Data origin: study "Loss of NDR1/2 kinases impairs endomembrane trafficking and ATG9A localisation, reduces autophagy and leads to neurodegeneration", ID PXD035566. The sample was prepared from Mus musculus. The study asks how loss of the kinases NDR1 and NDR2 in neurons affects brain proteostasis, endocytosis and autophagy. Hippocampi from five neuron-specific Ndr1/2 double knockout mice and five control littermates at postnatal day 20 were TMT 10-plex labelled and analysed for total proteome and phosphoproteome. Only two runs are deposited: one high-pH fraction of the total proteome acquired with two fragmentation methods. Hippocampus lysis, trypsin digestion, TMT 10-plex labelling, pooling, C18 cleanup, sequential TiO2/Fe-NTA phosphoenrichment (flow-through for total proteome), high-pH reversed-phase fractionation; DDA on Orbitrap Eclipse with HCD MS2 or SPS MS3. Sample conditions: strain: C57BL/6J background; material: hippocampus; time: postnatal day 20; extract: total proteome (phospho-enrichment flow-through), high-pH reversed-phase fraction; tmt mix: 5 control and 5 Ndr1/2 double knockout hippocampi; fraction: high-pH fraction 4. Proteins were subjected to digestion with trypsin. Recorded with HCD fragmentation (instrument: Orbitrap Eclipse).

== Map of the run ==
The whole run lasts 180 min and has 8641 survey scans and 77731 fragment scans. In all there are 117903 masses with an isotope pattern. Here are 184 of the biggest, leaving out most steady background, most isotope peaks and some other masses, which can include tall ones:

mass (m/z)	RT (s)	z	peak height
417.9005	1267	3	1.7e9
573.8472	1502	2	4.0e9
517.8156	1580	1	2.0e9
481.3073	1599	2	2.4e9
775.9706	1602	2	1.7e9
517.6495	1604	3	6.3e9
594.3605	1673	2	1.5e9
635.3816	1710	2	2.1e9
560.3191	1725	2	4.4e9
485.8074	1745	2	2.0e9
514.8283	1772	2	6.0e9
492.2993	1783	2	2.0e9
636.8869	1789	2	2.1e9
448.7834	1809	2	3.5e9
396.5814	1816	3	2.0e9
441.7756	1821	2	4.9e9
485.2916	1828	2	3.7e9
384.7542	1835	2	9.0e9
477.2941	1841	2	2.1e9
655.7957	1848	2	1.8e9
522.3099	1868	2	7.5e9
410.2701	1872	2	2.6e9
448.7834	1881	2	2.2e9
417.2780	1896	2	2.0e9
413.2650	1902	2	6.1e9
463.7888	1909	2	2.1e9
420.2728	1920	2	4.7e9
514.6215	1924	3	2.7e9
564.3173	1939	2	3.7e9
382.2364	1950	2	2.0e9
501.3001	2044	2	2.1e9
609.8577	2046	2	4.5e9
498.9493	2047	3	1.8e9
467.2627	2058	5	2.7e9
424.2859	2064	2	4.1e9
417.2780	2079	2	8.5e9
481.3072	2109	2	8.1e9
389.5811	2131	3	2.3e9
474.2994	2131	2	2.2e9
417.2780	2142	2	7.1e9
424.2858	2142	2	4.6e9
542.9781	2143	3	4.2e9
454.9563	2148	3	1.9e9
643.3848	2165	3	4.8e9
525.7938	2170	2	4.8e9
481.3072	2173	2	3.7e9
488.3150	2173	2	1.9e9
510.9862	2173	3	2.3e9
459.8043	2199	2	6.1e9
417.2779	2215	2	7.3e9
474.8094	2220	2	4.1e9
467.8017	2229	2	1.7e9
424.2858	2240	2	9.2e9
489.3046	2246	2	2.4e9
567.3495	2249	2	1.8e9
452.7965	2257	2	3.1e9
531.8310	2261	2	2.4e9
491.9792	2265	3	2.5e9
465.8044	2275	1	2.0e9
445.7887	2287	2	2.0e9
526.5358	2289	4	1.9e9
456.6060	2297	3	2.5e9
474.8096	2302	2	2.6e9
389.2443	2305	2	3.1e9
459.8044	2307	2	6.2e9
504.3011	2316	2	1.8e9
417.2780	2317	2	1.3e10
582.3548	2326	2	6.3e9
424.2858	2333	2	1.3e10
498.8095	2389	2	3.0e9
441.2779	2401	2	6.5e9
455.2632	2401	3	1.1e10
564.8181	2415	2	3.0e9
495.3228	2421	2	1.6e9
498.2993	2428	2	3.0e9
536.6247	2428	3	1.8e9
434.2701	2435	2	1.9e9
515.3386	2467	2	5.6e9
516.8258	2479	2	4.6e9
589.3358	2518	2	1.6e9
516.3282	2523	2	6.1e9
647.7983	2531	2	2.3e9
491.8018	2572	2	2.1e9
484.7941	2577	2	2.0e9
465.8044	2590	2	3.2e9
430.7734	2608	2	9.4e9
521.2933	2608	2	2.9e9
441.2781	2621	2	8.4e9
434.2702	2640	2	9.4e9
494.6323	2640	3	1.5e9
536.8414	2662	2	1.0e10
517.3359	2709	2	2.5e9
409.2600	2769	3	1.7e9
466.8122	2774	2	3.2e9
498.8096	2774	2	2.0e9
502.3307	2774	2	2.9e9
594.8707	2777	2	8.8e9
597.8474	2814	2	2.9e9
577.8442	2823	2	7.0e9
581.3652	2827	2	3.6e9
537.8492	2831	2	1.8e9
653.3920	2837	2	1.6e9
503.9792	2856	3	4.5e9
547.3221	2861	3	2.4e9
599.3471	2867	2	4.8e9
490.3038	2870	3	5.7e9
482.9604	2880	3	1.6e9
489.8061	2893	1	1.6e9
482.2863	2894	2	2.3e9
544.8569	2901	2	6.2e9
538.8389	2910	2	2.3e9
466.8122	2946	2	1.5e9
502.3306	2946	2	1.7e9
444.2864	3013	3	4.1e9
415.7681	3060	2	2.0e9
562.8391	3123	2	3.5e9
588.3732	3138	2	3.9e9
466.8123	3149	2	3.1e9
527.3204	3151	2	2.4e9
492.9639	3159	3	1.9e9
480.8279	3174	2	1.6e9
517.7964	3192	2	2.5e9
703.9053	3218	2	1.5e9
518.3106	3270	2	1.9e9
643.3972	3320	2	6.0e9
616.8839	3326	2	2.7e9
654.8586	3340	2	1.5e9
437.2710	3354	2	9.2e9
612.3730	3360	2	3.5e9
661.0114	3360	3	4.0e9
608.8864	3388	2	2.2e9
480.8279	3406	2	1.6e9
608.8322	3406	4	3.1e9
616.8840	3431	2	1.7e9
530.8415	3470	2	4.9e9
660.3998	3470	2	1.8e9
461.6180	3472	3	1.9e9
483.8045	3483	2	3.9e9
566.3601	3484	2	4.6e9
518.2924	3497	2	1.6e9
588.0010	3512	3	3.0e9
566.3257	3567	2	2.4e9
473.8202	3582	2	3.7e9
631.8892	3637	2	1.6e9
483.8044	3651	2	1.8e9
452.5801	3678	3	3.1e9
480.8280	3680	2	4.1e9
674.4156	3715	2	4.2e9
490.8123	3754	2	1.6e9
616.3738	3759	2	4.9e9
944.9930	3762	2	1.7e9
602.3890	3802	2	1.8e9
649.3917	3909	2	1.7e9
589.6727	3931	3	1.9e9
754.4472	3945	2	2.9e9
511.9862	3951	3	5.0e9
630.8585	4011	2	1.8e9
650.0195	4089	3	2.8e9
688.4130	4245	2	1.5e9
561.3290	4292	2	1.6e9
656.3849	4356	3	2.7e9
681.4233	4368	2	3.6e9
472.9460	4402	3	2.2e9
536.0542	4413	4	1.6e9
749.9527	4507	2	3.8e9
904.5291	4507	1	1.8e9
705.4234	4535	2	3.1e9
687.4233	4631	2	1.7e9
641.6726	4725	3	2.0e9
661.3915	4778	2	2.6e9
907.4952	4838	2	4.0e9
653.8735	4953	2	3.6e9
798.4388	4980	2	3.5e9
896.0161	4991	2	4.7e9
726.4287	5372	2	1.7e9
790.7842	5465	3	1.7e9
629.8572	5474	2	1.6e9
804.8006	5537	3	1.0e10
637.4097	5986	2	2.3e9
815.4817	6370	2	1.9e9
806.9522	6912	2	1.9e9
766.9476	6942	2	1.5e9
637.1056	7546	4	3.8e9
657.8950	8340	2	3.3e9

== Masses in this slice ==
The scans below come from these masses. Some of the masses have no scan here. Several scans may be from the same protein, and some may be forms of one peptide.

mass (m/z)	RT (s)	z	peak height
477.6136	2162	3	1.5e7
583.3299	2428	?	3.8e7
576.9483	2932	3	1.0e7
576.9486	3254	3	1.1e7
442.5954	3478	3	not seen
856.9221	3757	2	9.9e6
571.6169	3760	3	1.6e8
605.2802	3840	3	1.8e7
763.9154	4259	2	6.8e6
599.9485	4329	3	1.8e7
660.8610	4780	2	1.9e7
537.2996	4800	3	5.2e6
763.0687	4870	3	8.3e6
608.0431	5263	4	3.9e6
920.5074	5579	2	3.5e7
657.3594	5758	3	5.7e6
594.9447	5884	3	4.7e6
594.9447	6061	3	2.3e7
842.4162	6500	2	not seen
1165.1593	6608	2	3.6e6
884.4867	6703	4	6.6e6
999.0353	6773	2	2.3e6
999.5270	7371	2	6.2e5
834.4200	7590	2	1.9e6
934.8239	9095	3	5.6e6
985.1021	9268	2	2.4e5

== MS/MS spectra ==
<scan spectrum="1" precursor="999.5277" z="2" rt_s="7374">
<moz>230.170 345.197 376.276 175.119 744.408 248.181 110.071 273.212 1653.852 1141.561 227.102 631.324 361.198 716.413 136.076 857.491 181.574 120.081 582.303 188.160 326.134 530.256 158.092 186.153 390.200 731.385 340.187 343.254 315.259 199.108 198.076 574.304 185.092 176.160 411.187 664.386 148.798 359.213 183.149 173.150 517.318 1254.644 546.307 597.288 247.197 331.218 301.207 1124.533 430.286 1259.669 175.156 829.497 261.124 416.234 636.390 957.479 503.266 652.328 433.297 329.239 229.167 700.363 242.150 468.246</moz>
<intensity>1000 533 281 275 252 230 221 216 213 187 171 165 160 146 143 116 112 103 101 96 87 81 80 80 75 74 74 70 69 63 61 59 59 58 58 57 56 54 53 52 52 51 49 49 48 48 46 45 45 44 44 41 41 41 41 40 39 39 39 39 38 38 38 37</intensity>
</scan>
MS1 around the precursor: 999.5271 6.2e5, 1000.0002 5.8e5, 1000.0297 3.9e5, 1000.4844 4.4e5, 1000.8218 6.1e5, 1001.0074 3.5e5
Putative peptide: (tmt)-N(deam)GTAGLIPSPELQEWR [99%]
Interpreted peaks:
y1 +R	175.119
y2 +W	361.198
y5 +LQE	731.385
y7 +PE	957.479
y9 +PS	1141.561
y10 +I	1254.644
y15	1653.852
b1 +(tmt)-N(deam)	345.197
b3 +GT	503.266
b4 +A	574.304
b5 +G	631.324
b6 +L	744.408
b7 +I	857.491
y1-NH3	158.092
y9-NH3	1124.533
a4	546.307
a6	716.413
a7	829.497
int. AGL	242.150
int. PEL	340.187
int. PSPE	411.187
int. PELQ	468.246
int. PELQE	597.288
int. PSPELQ	652.328
cleaved tag	230.170

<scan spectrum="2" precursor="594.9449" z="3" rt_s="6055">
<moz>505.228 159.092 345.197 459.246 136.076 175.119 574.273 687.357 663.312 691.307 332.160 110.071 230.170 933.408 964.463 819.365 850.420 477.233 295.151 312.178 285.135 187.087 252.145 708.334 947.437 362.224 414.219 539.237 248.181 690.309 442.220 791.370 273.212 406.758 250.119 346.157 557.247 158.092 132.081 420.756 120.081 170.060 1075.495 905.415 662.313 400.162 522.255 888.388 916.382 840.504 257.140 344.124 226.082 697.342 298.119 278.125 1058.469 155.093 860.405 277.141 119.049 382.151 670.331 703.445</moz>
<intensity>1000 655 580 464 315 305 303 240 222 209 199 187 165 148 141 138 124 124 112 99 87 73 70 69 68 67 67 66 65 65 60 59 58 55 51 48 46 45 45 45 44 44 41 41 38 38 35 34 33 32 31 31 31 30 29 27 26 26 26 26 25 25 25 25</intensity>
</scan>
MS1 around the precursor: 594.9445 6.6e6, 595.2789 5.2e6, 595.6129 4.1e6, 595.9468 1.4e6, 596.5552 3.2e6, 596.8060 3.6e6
Putative peptide: (tmt)-N(deam)C(cam)WQNYLDFHR [99%]
Interpreted peaks:
y1 +R	175.119
y2 +H	312.178
y3 +F	459.246
y4 +D	574.273
y5 +L	687.357
y6 +Y	850.420
y7 +N	964.463
b1 +(tmt)-N(deam)	345.197
b2 +C(cam)	505.228
b3 +W	691.307
b4 +Q	819.365
b5 +N	933.408
y1-NH3	158.092
y2-NH3	295.151
y3-NH3	442.220
y4-NH3	557.247
y5-NH3	670.331
y7-NH3	947.437
y8-NH3	1075.495
b5-NH3	916.382
a2	477.233
a3	663.312
a4	791.370
a5	905.415
int. FH-CO	257.140
int. FH	285.135
int. DFH	400.162
imm(H)	110.071
imm(F)	120.081
imm(Y)	136.076
imm(W)	159.092
cleaved tag	230.170

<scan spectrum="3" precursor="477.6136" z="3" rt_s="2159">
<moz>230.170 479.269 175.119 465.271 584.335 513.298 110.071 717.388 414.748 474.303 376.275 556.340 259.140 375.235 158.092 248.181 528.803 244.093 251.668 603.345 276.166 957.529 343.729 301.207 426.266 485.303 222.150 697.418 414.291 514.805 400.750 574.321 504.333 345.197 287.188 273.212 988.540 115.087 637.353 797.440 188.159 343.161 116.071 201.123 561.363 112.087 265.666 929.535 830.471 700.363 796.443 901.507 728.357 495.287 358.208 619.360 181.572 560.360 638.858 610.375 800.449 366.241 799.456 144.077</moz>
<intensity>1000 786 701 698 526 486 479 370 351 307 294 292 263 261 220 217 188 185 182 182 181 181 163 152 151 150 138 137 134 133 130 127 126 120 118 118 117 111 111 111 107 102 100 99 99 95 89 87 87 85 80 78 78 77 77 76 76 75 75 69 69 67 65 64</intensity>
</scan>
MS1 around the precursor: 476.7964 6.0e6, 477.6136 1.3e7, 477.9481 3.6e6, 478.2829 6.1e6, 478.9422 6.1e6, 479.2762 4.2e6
Putative peptide: (tmt)-GRSAINEVVTR [99%]
Interpreted peaks:
y1 +R	175.119
y2 +T	276.166
y3 +V	375.235
y4 +V	474.303
y5 +E	603.345
y6 +N	717.388
y7 +I	830.471
y8 +A	901.507
y9 +S	988.540
b1 +(tmt)-G	287.188
b2++ +R	222.150
b3++ +S	265.666
b6++ +AIN	414.748
b7 +E	957.529
b7++	479.269
b8++ +V	528.803
y1-NH3	158.092
y2-NH3	259.140
y3-NH3	358.208
y6-NH3	700.363
b2-NH3	426.266
b3-NH3	513.298
b4-NH3	584.335
b5-NH3	697.418
a7	929.535
int. VT	201.123
int. NE	244.093
int. NEV	343.161
imm(R-NH3)	112.087
cleaved tag	230.170

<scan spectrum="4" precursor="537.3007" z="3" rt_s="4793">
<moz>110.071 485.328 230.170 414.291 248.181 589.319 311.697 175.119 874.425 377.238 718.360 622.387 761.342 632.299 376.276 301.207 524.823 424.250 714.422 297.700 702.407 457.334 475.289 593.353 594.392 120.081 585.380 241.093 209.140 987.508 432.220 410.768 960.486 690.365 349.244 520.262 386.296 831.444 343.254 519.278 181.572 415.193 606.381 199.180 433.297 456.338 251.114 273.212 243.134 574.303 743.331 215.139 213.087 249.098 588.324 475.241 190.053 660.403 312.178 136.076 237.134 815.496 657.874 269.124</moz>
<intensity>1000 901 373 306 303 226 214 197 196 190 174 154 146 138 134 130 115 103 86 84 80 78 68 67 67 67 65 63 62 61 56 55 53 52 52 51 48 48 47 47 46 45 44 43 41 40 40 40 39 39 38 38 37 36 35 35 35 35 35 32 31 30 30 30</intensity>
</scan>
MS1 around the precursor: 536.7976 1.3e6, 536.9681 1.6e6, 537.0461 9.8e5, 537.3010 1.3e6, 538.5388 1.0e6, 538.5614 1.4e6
Putative peptide: unidentified

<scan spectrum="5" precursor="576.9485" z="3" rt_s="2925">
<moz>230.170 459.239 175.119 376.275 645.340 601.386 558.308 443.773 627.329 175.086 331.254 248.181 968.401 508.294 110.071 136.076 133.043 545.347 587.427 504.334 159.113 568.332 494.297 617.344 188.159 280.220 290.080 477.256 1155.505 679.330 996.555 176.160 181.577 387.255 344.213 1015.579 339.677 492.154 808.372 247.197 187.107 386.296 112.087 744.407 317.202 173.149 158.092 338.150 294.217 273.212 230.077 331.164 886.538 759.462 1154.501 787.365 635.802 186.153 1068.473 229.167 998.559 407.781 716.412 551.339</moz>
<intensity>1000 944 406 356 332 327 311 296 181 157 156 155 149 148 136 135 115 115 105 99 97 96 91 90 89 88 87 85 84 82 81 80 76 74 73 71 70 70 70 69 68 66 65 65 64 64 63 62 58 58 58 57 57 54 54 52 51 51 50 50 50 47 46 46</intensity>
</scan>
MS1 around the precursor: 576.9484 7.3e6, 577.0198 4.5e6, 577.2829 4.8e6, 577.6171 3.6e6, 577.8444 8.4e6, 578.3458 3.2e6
Putative peptide: (tmt)-GGDVSVC(cam)EW(ox)YRR [75%]
Interpreted peaks:
y1 +R	175.119
y9++	635.802
b2 +(tmt)-GG	344.213
b3 +D	459.239
b4 +V	558.308
b5 +S	645.340
b6 +V	744.407
y1-NH3	158.092
y3-NH3	477.256
y4-NH3	679.330
y5-NH3	808.372
y6-NH3	968.401
y8-NH3	1154.501
b5-H2O	627.329
a5	617.344
a6	716.412
int. C(cam)EW(ox)	492.154
imm(R-NH3)	112.087
imm(C(cam))	133.043
imm(Y)	136.076
cleaved tag	230.170

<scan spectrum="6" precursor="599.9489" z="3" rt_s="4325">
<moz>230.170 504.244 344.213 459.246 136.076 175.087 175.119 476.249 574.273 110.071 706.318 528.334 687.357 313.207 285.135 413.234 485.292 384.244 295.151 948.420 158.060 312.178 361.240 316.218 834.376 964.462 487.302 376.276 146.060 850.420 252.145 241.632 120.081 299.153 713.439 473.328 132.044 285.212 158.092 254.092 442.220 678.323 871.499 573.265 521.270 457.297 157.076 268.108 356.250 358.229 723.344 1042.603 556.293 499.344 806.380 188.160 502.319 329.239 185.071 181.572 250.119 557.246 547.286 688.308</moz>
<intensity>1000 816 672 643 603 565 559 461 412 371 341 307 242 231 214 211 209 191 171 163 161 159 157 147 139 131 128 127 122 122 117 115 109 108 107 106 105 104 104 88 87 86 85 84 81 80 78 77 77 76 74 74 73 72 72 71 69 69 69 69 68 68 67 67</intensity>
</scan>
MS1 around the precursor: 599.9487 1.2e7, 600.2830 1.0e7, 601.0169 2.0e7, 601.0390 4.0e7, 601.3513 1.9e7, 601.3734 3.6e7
Relative to scan 2, the neutral mass is about 15.01 Da heavier. Recurring here: scan 2's y1, y2, y3, y4, y5, y6 and y7. Moved by the same mass: scan 2's b3 to 706.318, b4 to 834.376, b5 to 948.420.
Putative peptide: (tmt)-NC(cam)W(ox)QNYLDFHR [90%]
Interpreted peaks:
y1 +R	175.119
y2 +H	312.178
y3 +F	459.246
y4 +D	574.273
y5 +L	687.357
y6 +Y	850.420
y7 +N	964.462
b1 +(tmt)-N	344.213
b2 +C(cam)	504.244
b3 +W(ox)	706.318
b4 +Q	834.376
b5 +N	948.420
y1-NH3	158.092
y2-NH3	295.151
y3-NH3	442.220
y4-NH3	557.246
b3-H2O	688.308
a1	316.218
a2	476.249
a3	678.323
a4	806.380
int. FH	285.135
imm(H)	110.071
imm(F)	120.081
imm(Y)	136.076
cleaved tag	230.170

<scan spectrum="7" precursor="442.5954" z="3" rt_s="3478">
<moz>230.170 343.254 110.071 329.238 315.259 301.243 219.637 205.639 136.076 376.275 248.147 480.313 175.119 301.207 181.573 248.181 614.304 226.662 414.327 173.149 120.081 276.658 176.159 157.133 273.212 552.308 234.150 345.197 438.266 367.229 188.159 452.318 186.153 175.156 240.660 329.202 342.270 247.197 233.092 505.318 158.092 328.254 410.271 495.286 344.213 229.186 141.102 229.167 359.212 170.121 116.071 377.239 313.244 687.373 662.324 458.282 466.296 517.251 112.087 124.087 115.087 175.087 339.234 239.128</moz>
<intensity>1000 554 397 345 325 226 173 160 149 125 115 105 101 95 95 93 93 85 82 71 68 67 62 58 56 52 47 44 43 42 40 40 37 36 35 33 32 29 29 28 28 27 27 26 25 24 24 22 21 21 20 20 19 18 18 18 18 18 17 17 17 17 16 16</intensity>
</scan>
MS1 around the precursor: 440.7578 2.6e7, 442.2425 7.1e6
Putative peptide: no confident match

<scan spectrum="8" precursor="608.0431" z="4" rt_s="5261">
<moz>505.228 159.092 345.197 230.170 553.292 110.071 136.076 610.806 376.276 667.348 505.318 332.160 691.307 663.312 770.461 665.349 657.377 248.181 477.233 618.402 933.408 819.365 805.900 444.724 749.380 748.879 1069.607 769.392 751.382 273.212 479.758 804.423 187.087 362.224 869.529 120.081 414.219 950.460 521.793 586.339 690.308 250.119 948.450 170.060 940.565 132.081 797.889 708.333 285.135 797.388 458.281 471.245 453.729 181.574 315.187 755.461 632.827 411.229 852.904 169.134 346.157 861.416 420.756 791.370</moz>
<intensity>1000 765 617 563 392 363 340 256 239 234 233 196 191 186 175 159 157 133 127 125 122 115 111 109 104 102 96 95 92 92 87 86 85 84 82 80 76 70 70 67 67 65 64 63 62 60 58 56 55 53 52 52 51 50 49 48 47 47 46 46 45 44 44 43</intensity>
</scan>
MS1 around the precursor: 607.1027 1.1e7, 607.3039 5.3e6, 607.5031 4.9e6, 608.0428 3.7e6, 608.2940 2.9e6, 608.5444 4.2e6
Compared with scan 2, the neutral mass is about 646.33 Da heavier. Recurring here: that scan's b1, b2, b3, b4 and b5.
Putative peptide: (tmt)-N(deam)C(cam)WQNYLDFHRC(cam)EK(tmt) [99%]
Interpreted peaks:
y1 +K(tmt)	376.276
y2 +E	505.318
y3 +C(cam)	665.349
y4++ +R	411.229
y5++ +H	479.758
y6++ +F	553.292
y7++ +D	610.806
y8++ +L	667.348
y9++ +Y	748.879
y10++ +N	805.900
b1 +(tmt)-N(deam)	345.197
b2 +C(cam)	505.228
b3 +W	691.307
b4 +Q	819.365
b5 +N	933.408
y4-NH3	804.423
y5-NH3++	471.245
y10-NH3++	797.388
y11-NH3++	861.416
a2	477.233
a3	663.312
a4	791.370
int. FH	285.135
imm(H)	110.071
imm(F)	120.081
imm(Y)	136.076
imm(W)	159.092
cleaved tag	230.170
y9++ iso1	749.380
y10-NH3++ iso1	797.889

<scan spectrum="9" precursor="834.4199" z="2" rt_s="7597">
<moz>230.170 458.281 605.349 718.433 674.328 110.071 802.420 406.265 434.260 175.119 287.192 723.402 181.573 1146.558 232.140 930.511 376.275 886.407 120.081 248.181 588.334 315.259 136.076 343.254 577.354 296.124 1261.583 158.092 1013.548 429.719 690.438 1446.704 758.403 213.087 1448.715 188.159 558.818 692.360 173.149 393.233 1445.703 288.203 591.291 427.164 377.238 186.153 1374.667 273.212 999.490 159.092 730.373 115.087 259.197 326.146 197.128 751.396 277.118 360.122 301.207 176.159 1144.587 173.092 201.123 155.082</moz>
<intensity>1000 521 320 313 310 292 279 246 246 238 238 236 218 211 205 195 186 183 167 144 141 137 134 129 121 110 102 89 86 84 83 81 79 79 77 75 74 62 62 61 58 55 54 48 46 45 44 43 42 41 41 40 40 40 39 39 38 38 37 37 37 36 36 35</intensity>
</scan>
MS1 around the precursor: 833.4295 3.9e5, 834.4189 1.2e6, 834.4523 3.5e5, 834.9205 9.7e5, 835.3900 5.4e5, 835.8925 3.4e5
Putative peptide: (tmt)-LDFLPDM(ox)MVEGR [90%] / (tmt)-LDFLPDMM(ox)VEGR [5%]
Interpreted peaks (top candidate):
y1 +R	175.119
y2 +G	232.140
y5 +MVE	591.291
b1 +(tmt)-L	343.254
b2 +D	458.281
b3 +F	605.349
b4 +L	718.433
b6 +PD	930.511
y1-NH3	158.092
y6-CH4SO	674.328
y8-CH4SO	886.407
y9-CH4SO	999.490
y10-CH4SO	1146.558
y11-CH4SO	1261.583
b7-CH4SO	1013.548
b8-CH4SO	1144.587
a1	315.259
a3	577.354
a4	690.438
parent-CH4SO++	802.420
int. PDM(ox)	360.122
imm(F)	120.081
cleaved tag	230.170

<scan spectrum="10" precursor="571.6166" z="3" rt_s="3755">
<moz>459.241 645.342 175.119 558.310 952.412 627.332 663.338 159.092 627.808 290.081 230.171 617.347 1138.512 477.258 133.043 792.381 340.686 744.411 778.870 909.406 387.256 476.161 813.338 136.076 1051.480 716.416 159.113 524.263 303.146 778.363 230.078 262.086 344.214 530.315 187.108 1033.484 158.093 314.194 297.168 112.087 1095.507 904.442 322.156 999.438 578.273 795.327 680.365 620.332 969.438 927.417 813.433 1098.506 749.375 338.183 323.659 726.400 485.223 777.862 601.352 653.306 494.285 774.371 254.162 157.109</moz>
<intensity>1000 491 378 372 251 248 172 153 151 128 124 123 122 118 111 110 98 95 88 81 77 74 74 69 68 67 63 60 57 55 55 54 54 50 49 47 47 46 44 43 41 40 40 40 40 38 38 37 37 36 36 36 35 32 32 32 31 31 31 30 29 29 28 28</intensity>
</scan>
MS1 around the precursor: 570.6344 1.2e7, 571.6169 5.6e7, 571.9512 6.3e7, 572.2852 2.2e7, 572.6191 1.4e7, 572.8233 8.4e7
Putative peptide: (tmt)-GGDVSVC(cam)EWYRR [99%]
Interpreted peaks:
y1 +R	175.119
y3 +YR	494.285
y4 +W	680.365
y4++	340.686
y6 +C(cam)E	969.438
y6++	485.223
y8++ +SV	578.273
y9++ +V	627.808
b2 +(tmt)-GG	344.214
b3 +D	459.241
b4 +V	558.310
b5 +S	645.342
b6 +V	744.411
b7 +C(cam)	904.442
b8 +E	1033.484
y1-H2O	157.109
y1-NH3	158.093
y2-NH3	314.194
y3-NH3	477.258
y4-NH3	663.338
y5-NH3	792.381
y6-NH3	952.412
y7-NH3	1051.480
y8-NH3	1138.512
b5-H2O	627.332
b6-H2O	726.400
a4	530.315
a5	617.347
a6	716.416
int. VS-CO	159.113
int. VS	187.108
int. C(cam)E-CO	262.086
int. C(cam)E	290.081
int. C(cam)EW	476.161
imm(R-NH3)	112.087
imm(C(cam))	133.043
imm(Y)	136.076
imm(W)	159.092
cleaved tag	230.171

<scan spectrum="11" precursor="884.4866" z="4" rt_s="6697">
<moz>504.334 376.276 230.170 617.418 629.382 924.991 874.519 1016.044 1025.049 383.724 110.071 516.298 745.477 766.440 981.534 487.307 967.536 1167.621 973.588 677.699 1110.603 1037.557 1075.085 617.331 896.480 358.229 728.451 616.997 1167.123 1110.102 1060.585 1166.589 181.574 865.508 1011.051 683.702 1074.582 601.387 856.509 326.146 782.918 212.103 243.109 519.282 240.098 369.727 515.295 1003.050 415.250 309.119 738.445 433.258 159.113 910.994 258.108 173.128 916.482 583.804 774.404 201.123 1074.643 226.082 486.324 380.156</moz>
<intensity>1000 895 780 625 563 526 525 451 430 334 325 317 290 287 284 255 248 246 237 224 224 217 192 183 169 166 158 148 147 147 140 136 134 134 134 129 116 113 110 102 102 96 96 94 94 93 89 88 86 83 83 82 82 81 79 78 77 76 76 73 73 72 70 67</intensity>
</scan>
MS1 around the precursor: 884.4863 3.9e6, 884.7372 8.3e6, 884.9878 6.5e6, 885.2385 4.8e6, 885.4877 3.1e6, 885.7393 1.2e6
Putative peptide: (tmt)-QGTLHVGDEIREINGISVANQTVEQLQK(tmt) [99%]
Interpreted peaks:
y1 +K(tmt)	376.276
y2 +Q	504.334
y3 +L	617.418
y4 +Q	745.477
y5 +E	874.519
y6 +V	973.588
y7 +T	1074.643
b1 +(tmt)-Q	358.229
b2 +G	415.250
b3 +T	516.298
b4 +L	629.382
b5 +H	766.440
b5++	383.724
b6 +V	865.508
b6++	433.258
b8 +GD	1037.557
b8++	519.282
b9 +E	1166.589
b9++	583.804
b12++ +IRE	782.918
b14++ +IN	896.480
b15++ +G	924.991
b15+++	616.997
b16++ +I	981.534
b17++ +S	1025.049
b17+++	683.702
b18++ +V	1074.582
b19++ +A	1110.102
b20++ +N	1167.123
y2-H2O	486.324
y2-NH3	487.307
y4-NH3	728.451
y5-H2O	856.509
b12-NH3++	774.404
b15-NH3++	916.482
b17-H2O++	1016.044
a4	601.387
a5	738.445
int. IS-CO	173.128
int. IS	201.123
int. EQ-H2O	240.098
int. NQ	243.109
int. EQ	258.108
imm(H)	110.071
cleaved tag	230.170
b15+++ iso1	617.331
b18++ iso1	1075.085
b19++ iso1	1110.603
b20++ iso1	1167.621

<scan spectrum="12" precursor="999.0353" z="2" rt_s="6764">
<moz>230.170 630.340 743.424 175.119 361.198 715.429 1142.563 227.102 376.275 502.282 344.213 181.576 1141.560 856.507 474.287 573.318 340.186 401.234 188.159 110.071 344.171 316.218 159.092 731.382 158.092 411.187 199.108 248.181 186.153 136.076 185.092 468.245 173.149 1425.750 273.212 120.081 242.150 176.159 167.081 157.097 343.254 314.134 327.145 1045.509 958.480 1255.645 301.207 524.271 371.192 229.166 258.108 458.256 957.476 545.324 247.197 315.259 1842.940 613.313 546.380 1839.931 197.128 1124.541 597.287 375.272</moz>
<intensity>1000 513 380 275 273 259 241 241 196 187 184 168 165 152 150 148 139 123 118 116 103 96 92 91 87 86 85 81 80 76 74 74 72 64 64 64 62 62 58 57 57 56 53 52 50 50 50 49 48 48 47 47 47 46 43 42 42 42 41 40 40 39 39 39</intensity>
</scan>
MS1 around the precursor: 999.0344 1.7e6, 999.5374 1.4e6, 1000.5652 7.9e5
Against scan 1, this peptide measures about 0.98 Da lighter. Recurring here: scan 1's y1, y2, y5, y7 and y9. Moved by the same mass: scan 1's b1 to 344.213, b3 to 502.282, b4 to 573.318, b5 to 630.340, b6 to 743.424.
Putative peptide: (tmt)-NGTAGLIPSPELQEWR [99%]
Interpreted peaks:
y1 +R	175.119
y2 +W	361.198
y5 +LQE	731.382
y7 +PE	957.476
y9 +PS	1141.560
b1 +(tmt)-N	344.213
b2 +G	401.234
b3 +T	502.282
b4 +A	573.318
b5 +G	630.340
b6 +L	743.424
b7 +I	856.507
y1-NH3	158.092
y2-NH3	344.171
y9-NH3	1124.541
b5-NH3	613.313
a1	316.218
a3	474.287
a4	545.324
a6	715.429
int. PS-CO	157.097
int. PS-H2O	167.081
int. PS	185.092
int. PE-CO	199.108
int. PE	227.102
int. LQ	242.150
int. QE	258.108
int. SPE	314.134
int. PEL	340.186
int. ELQ	371.192
int. PSPE	411.187
int. PELQ	468.245
int. PSPEL	524.271
int. PELQE	597.287
imm(W)	159.092
cleaved tag	230.170
y7 iso1	958.480

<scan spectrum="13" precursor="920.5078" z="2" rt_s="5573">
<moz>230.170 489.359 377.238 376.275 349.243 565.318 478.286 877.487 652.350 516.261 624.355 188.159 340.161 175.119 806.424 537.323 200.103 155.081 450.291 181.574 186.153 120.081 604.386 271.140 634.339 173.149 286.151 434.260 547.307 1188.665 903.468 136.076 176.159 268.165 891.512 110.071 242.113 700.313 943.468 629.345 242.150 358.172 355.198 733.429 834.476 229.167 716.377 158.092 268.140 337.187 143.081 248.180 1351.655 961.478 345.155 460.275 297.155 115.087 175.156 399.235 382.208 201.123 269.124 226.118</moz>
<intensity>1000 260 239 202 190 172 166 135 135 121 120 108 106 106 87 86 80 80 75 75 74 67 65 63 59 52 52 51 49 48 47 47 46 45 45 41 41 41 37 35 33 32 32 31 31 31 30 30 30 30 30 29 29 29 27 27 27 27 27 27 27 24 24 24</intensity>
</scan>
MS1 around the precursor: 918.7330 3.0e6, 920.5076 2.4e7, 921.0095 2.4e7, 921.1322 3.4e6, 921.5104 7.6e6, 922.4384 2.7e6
Putative peptide: (tmt)-FTSSPGLSTEDLK(tmt) [99%]
Interpreted peaks:
y1 +K(tmt)	376.275
y2 +L	489.359
y3 +D	604.386
y4 +E	733.429
y5 +T	834.476
y9	1188.665
b1 +(tmt)-F	377.238
b2 +T	478.286
b3 +S	565.318
b4 +S	652.350
b6 +PG	806.424
b11	1351.655
y10-H2O++	629.345
b2-H2O	460.275
b3-H2O	547.307
b4-H2O	634.339
a1	349.243
a2	450.291
a3	537.323
a4	624.355
int. SPG	242.113
int. PGL	268.165
int. SPGL	355.198
imm(F)	120.081
cleaved tag	230.170

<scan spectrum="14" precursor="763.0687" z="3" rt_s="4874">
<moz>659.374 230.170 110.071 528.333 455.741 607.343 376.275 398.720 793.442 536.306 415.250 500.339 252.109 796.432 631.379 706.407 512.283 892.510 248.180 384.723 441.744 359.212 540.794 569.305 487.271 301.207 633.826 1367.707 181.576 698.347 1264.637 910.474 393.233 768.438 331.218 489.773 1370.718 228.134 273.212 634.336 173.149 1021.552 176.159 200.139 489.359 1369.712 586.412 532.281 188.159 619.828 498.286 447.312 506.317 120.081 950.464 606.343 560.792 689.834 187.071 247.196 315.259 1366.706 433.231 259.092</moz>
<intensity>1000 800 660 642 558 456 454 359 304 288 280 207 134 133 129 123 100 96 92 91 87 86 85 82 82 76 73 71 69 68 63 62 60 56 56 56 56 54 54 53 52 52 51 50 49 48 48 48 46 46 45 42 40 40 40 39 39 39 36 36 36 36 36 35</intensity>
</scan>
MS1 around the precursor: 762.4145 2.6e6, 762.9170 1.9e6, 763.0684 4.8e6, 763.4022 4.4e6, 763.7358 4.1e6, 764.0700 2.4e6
Putative peptide: (tmt)-ANLMHNLGGEEVSVAC(cam)K(tmt) [99%]
Interpreted peaks:
y1 +K(tmt)	376.275
y2 +C(cam)	536.306
y3 +A	607.343
y4 +V	706.407
y5 +S	793.442
y6 +V	892.510
y7 +E	1021.552
y10 +GGE	1264.637
b1 +(tmt)-A	301.207
b2 +N	415.250
b3 +L	528.333
b4 +M	659.374
b5 +H	796.432
b5++	398.720
b6 +N	910.474
b6++	455.741
b7++ +L	512.283
b8++ +G	540.794
b9++ +G	569.305
b10++ +E	633.826
b11++ +E	698.347
b8-NH3++	532.281
b9-NH3++	560.792
b11-NH3++	689.834
a1	273.212
a3	500.339
a4	631.379
a5	768.438
int. GE	187.071
int. NL-CO	200.139
int. NL	228.134
int. HN	252.109
int. EE	259.092
imm(H)	110.071
cleaved tag	230.170

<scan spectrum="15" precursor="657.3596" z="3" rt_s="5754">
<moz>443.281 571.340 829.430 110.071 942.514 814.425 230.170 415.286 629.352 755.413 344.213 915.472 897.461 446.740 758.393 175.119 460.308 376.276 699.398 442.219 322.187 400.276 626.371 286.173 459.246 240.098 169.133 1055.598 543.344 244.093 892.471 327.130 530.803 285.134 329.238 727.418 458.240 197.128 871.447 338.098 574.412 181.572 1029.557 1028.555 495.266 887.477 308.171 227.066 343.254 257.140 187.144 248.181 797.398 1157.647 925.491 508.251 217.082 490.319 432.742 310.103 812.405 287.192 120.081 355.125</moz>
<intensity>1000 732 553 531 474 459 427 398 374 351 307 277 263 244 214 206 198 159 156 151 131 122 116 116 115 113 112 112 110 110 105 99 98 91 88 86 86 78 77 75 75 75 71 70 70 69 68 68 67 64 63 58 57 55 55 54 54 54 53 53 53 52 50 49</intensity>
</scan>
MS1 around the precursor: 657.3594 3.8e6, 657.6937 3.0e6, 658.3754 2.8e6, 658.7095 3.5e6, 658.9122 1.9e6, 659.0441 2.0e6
Putative peptide: (tmt)-GGVQQDTILAEGLHFR [99%]
Interpreted peaks:
y1 +R	175.119
y2 +F	322.187
y3 +H	459.246
y5 +GL	629.352
y6 +E	758.393
y7 +A	829.430
y8 +L	942.514
y9 +I	1055.598
b1 +(tmt)-G	287.192
b2 +G	344.213
b3 +V	443.281
b4 +Q	571.340
b5 +Q	699.398
b6 +D	814.425
b7 +T	915.472
b8 +I	1028.555
y3-NH3	442.219
y7-NH3	812.405
y8-NH3	925.491
b6-NH3	797.398
b7-H2O	897.461
a3	415.286
a4	543.344
a7	887.477
int. DT	217.082
int. QD	244.093
int. HF-CO	257.140
int. HF	285.134
int. GLH	308.171
imm(H)	110.071
imm(F)	120.081
cleaved tag	230.170
b8 iso1	1029.557

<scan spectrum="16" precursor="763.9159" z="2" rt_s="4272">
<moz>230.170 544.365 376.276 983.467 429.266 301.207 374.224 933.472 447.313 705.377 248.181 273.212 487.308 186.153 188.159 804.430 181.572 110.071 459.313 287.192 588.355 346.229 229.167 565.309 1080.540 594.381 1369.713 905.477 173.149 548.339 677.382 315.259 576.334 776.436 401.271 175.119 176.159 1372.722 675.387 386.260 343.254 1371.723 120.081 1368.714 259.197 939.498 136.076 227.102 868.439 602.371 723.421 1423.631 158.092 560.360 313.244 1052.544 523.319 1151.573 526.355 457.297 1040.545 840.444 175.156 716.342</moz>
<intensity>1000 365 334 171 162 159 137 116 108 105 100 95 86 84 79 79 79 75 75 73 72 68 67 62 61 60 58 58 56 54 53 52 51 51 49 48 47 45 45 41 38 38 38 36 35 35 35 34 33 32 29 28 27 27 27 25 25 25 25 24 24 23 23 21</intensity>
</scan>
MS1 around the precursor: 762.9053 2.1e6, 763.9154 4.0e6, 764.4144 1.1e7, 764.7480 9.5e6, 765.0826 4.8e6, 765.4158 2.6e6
Putative peptide: (tmt)-AQFEYDPAK(tmt) [99%]
Interpreted peaks:
y1 +K(tmt)	376.276
y2 +A	447.313
y3 +P	544.365
b1 +(tmt)-A	301.207
b2 +Q	429.266
b3 +F	576.334
b4 +E	705.377
b5 +Y	868.439
b6 +D	983.467
y3-H2O	526.355
a1	273.212
a2	401.271
a3	548.339
a4	677.382
a5	840.444
imm(F)	120.081
imm(Y)	136.076
cleaved tag	230.170

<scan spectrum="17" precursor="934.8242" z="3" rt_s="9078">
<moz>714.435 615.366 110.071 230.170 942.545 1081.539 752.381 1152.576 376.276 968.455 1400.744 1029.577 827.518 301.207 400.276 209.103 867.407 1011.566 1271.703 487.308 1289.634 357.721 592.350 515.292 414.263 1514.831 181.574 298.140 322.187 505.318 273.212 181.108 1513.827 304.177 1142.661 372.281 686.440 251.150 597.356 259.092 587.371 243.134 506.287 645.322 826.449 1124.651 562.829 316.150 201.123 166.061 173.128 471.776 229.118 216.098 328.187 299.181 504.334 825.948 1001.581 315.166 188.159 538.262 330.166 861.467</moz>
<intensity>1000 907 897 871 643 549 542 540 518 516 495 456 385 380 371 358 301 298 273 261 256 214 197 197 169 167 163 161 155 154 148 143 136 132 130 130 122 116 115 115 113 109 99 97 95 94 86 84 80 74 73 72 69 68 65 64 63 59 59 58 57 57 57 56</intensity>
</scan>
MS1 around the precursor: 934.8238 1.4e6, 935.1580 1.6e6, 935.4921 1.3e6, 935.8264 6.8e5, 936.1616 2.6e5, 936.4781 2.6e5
Putative peptide: (tmt)-AVSQVLDSLEEIHALTDC(cam)SEK(tmt) [99%]
Interpreted peaks:
y1 +K(tmt)	376.276
y2 +E	505.318
y3 +S	592.350
y4 +C(cam)	752.381
y5 +D	867.407
y6 +T	968.455
y7 +L	1081.539
y8 +A	1152.576
y9 +H	1289.634
y9++	645.322
b1 +(tmt)-A	301.207
b2 +V	400.276
b3 +S	487.308
b4 +Q	615.366
b5 +V	714.435
b6 +L	827.518
b7 +D	942.545
b8 +S	1029.577
b9 +L	1142.661
b10 +E	1271.703
b11 +E	1400.744
b12 +I	1513.827
b13++ +H	825.948
b14++ +A	861.467
b4-H2O	597.356
b8-H2O	1011.566
b9-H2O	1124.651
a1	273.212
a2	372.281
a4	587.371
a5	686.440
a8	1001.581
int. SL-CO	173.128
int. HA-CO	181.108
int. SL	201.123
int. HA	209.103
int. SQ	216.098
int. LD	229.118
int. LE	243.134
int. IH	251.150
int. EE	259.092
int. LDS-H2O	298.140
int. VSQ	315.166
int. LDS	316.150
int. IHA	322.187
int. VLD	328.187
int. SLE	330.166
imm(H)	110.071
cleaved tag	230.170
b13++ iso1	826.449
b12 iso1	1514.831

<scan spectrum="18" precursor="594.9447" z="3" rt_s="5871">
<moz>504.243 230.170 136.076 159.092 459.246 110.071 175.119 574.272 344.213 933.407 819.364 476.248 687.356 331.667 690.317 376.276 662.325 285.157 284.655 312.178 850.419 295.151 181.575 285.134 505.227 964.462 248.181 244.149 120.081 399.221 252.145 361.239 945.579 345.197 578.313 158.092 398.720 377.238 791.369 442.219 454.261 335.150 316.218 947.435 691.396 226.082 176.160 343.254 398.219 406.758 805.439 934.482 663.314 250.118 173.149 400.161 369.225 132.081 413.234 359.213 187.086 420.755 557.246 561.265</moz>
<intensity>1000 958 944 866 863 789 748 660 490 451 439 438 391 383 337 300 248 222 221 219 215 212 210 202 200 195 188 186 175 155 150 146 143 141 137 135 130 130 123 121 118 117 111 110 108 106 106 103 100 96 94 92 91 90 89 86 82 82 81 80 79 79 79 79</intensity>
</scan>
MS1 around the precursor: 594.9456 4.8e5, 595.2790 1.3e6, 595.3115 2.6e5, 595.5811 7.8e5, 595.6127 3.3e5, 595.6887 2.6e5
Same precursor as scan 2, but 3 min earlier. A modification may sit on another residue here, which would move the fragments between the two sites. Recurring here: that scan's b5, y1, y2, y3, y4, y5, y6 and y7.
Putative peptide: (tmt)-NC(cam)WQ(deam)NYLDFHR [98%]
Interpreted peaks:
y1 +R	175.119
y2 +H	312.178
y3 +F	459.246
y4 +D	574.272
y5 +L	687.356
y6 +Y	850.419
y7 +N	964.462
b1 +(tmt)-N	344.213
b2 +C(cam)	504.243
b3 +W	690.317
b4 +Q(deam)	819.364
b5 +N	933.407
y1-NH3	158.092
y2-NH3	295.151
y3-NH3	442.219
y4-NH3	557.246
y7-NH3	947.435
a1	316.218
a2	476.248
a3	662.325
a4	791.369
int. FH	285.134
int. DFH	400.161
imm(H)	110.071
imm(F)	120.081
imm(Y)	136.076
imm(W)	159.092
cleaved tag	230.170

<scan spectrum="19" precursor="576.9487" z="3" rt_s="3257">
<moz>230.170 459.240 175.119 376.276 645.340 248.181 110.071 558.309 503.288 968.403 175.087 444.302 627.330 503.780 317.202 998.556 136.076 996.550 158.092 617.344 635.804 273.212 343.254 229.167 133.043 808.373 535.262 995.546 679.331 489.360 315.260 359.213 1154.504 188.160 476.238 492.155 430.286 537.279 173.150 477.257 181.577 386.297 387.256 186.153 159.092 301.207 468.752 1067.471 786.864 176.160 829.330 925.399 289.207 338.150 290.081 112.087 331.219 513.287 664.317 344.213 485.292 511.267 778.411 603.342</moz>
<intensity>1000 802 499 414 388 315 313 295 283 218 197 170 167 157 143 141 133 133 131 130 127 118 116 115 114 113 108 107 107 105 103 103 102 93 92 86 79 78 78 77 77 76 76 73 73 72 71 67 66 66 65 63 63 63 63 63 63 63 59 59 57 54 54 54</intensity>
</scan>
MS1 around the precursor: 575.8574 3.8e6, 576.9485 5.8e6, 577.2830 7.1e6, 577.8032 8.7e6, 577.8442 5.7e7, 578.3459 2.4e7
Compared with scan 10, the neutral mass is about 16.00 Da heavier. The peaks in common include that scan's b2, b3, b4, b5 and y1. Moved by the same mass, divided by the ion's charge: scan 10's y9++ to 635.804.
Putative peptide: (tmt)-GGDVSVC(cam)EW(ox)YRR [75%]
Interpreted peaks:
y1 +R	175.119
y2 +R	331.219
y9++	635.804
b2 +(tmt)-GG	344.213
b3 +D	459.240
b4 +V	558.309
b5 +S	645.340
y1-NH3	158.092
y3-NH3	477.257
y4-NH3	679.331
y5-NH3	808.373
y6-NH3	968.403
y7-NH3	1067.471
y8-NH3	1154.504
b5-H2O	627.330
a5	617.344
int. C(cam)EW(ox)	492.155
imm(R-NH3)	112.087
imm(C(cam))	133.043
imm(Y)	136.076
imm(W)	159.092
cleaved tag	230.170

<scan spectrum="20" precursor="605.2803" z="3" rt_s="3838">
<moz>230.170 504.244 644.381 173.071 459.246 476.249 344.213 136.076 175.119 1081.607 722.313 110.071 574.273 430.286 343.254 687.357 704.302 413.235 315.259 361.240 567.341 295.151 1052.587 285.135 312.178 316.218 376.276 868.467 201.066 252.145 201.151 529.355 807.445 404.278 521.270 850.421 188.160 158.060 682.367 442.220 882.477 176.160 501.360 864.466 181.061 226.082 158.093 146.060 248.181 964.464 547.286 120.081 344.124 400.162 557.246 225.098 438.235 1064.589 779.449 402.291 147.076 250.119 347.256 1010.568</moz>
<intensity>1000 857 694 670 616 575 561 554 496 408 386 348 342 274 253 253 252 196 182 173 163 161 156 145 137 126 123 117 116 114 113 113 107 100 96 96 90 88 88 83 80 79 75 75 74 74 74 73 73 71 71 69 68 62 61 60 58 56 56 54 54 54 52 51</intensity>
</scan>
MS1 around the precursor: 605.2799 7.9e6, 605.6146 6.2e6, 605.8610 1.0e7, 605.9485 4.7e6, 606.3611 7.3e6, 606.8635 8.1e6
Relative to scan 6, the neutral mass is about 15.99 Da heavier. Shared peaks include that scan's b2, y1, y2, y3, y4, y5, y6 and y7. Moved by the same mass: scan 6's b3 to 722.313.
Putative peptide: (tmt)-NC(cam)W(diox)QNYLDFHR [90%]
Interpreted peaks:
y1 +R	175.119
y2 +H	312.178
y3 +F	459.246
y4 +D	574.273
y5 +L	687.357
y6 +Y	850.421
y7 +N	964.464
b1 +(tmt)-N	344.213
b2 +C(cam)	504.244
b3 +W(diox)	722.313
y1-NH3	158.093
y2-NH3	295.151
y3-NH3	442.220
y4-NH3	557.246
b3-H2O	704.302
a1	316.218
a2	476.249
int. FH	285.135
int. DFH	400.162
imm(H)	110.071
imm(F)	120.081
imm(Y)	136.076
cleaved tag	230.170

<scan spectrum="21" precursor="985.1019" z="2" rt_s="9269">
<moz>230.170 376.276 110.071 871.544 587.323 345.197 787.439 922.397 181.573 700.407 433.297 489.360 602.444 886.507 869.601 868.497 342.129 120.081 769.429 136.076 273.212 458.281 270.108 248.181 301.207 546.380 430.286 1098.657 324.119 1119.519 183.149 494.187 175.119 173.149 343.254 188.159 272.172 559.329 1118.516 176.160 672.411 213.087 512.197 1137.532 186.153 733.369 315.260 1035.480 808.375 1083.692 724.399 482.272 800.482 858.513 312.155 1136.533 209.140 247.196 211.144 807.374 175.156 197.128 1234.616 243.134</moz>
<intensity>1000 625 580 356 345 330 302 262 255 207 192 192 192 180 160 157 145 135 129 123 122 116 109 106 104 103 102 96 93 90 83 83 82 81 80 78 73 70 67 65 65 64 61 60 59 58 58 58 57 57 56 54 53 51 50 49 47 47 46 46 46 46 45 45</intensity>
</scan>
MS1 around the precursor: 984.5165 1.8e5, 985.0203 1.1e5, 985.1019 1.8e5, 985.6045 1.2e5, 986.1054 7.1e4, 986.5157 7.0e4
Putative peptide: (tmt)-DIELSVVLPGDILK(tmt) [99%]
Interpreted peaks:
y1 +K(tmt)	376.276
y2 +L	489.360
y3 +I	602.444
y6 +PGD	871.544
y8 +VL	1083.692
b1 +(tmt)-D	345.197
b2 +I	458.281
b3 +E	587.323
b4 +L	700.407
b5 +S	787.439
b6 +V	886.507
b8 +VL	1098.657
b5-H2O	769.429
b6-H2O	868.497
a2	430.286
a3	559.329
a4	672.411
a6	858.513
int. PGD	270.108
cleaved tag	230.170

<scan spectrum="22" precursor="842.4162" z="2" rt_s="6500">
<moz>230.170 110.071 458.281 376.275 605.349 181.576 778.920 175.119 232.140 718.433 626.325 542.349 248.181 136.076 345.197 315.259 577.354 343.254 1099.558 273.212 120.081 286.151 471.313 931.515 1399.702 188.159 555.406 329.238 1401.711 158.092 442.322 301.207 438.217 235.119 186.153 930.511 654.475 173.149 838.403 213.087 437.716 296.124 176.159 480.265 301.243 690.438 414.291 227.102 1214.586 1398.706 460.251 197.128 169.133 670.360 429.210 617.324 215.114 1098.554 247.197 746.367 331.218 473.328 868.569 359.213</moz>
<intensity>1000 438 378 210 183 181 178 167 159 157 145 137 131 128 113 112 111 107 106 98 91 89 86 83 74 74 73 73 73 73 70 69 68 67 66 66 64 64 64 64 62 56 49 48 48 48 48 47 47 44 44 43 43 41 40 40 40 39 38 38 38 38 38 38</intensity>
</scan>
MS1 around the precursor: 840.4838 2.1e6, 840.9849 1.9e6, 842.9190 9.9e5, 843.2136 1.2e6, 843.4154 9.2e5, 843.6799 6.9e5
Compared with scan 9, the neutral mass is about 15.99 Da heavier. The peaks in common include scan 9's b1, b2, b3, b4, b6, y1 and y2.
Putative peptide: (tmt)-LDFLPDM(ox)M(ox)VEGR [99%]
Interpreted peaks:
y1 +R	175.119
y2 +G	232.140
y4 +VE	460.251
b1 +(tmt)-L	343.254
b2 +D	458.281
b3 +F	605.349
b4 +L	718.433
b6 +PD	930.511
y1-NH3	158.092
y2-NH3	215.114
a1	315.259
a3	577.354
a4	690.438
imm(F)	120.081
cleaved tag	230.170

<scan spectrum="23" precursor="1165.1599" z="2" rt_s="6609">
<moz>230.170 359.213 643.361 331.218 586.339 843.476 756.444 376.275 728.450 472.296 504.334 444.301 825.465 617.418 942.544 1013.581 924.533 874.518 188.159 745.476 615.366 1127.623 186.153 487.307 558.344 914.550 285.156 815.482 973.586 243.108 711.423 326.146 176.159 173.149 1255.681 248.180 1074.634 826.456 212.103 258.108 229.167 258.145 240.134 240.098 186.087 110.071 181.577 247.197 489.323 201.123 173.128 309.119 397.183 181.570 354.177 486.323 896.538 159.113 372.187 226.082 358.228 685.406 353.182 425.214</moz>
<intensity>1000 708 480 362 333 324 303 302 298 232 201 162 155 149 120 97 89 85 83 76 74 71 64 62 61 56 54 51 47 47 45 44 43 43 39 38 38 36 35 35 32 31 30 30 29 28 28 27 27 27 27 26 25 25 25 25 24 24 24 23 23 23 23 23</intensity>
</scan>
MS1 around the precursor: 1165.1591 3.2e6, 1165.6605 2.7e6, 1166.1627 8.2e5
Against scan 11, the neutral mass is about 1205.61 Da lighter. The peaks in common include scan 11's y1, y2, y3, y4, y5, y6 and y7.
Putative peptide: (tmt)-EINGISVANQTVEQLQK(tmt) [99%]
Interpreted peaks:
y1 +K(tmt)	376.275
y2 +Q	504.334
y3 +L	617.418
y4 +Q	745.476
y5 +E	874.518
y6 +V	973.586
y7 +T	1074.634
b1 +(tmt)-E	359.213
b2 +I	472.296
b3 +N	586.339
b4 +G	643.361
b5 +I	756.444
b6 +S	843.476
b7 +V	942.544
b8 +A	1013.581
b9 +N	1127.623
b10 +Q	1255.681
y2-H2O	486.323
y2-NH3	487.307
y4-NH3	728.450
b6-H2O	825.465
b6-NH3	826.456
b7-H2O	924.533
a1	331.218
a2	444.301
a3	558.344
a4	615.366
a6	815.482
a7	914.550
int. IS-CO	173.128
int. AN	186.087
int. IS	201.123
int. EQ-H2O	240.098
int. GIS-H2O	240.134
int. NQ	243.108
int. EQ	258.108
int. GIS	258.145
int. ING	285.156
int. NGIS	372.187
cleaved tag	230.170

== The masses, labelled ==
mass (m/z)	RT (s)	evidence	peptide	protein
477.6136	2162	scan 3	(tmt)-GRSAINEVVTR	Rpl31
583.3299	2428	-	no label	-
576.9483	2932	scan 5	(tmt)-GGDVSVC(cam)EW(ox)YRR (uncertain)	Cox6b1, if the peptide is right
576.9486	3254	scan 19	(tmt)-GGDVSVC(cam)EW(ox)YRR (uncertain)	Cox6b1, if the peptide is right
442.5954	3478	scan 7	no label	-
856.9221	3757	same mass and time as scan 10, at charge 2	(tmt)-GGDVSVC(cam)EWYRR	Cox6b1
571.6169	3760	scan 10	(tmt)-GGDVSVC(cam)EWYRR	Cox6b1
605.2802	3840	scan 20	(tmt)-NC(cam)W(diox)QNYLDFHR	Cox6b1
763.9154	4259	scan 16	(tmt)-AQFEYDPAK(tmt)	Cask
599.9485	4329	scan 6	(tmt)-NC(cam)W(ox)QNYLDFHR	Cox6b1
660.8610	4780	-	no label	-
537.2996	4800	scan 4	no label	-
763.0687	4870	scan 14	(tmt)-ANLMHNLGGEEVSVAC(cam)K(tmt)	Ahsg
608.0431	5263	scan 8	(tmt)-N(deam)C(cam)WQNYLDFHRC(cam)EK(tmt)	Cox6b1
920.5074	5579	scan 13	(tmt)-FTSSPGLSTEDLK(tmt)	Cask
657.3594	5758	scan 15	(tmt)-GGVQQDTILAEGLHFR	Phb2
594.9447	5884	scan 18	(tmt)-NC(cam)WQ(deam)NYLDFHR	Cox6b1
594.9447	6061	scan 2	(tmt)-N(deam)C(cam)WQNYLDFHR	Cox6b1
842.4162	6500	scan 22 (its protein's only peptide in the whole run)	(tmt)-LDFLPDM(ox)M(ox)VEGR	Celf2 (rests on one peptide)
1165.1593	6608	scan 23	(tmt)-EINGISVANQTVEQLQK(tmt)	Cask
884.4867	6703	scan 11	(tmt)-QGTLHVGDEIREINGISVANQTVEQLQK(tmt)	Cask
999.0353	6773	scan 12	(tmt)-NGTAGLIPSPELQEWR	Cask
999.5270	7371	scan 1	(tmt)-N(deam)GTAGLIPSPELQEWR	Cask
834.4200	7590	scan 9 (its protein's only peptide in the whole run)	(tmt)-LDFLPDM(ox)MVEGR (site uncertain)	Celf2 (rests on one peptide)
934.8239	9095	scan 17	(tmt)-AVSQVLDSLEEIHALTDC(cam)SEK(tmt)	Cask
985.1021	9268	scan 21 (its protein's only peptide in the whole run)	(tmt)-DIELSVVLPGDILK(tmt)	Cobll1 (rests on one peptide)

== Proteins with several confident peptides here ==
- Scans 1, 11, 12, 13, 16, 17 and 23: 6 peptides of Peripheral plasma membrane protein CASK (Cask, O70589). These scans cover residues 48-60, 346-366, 527-554, 619-627 and 666-681 of its 926 residues.
- Scans 2, 6, 8, 10, 18 and 20: 3 peptides of Cytochrome c oxidase subunit 6B1 (Cox6b1, P56391). These scans cover residues 29-42 and 48-59 of its 86 residues. Scans 5 and 19 may belong here too.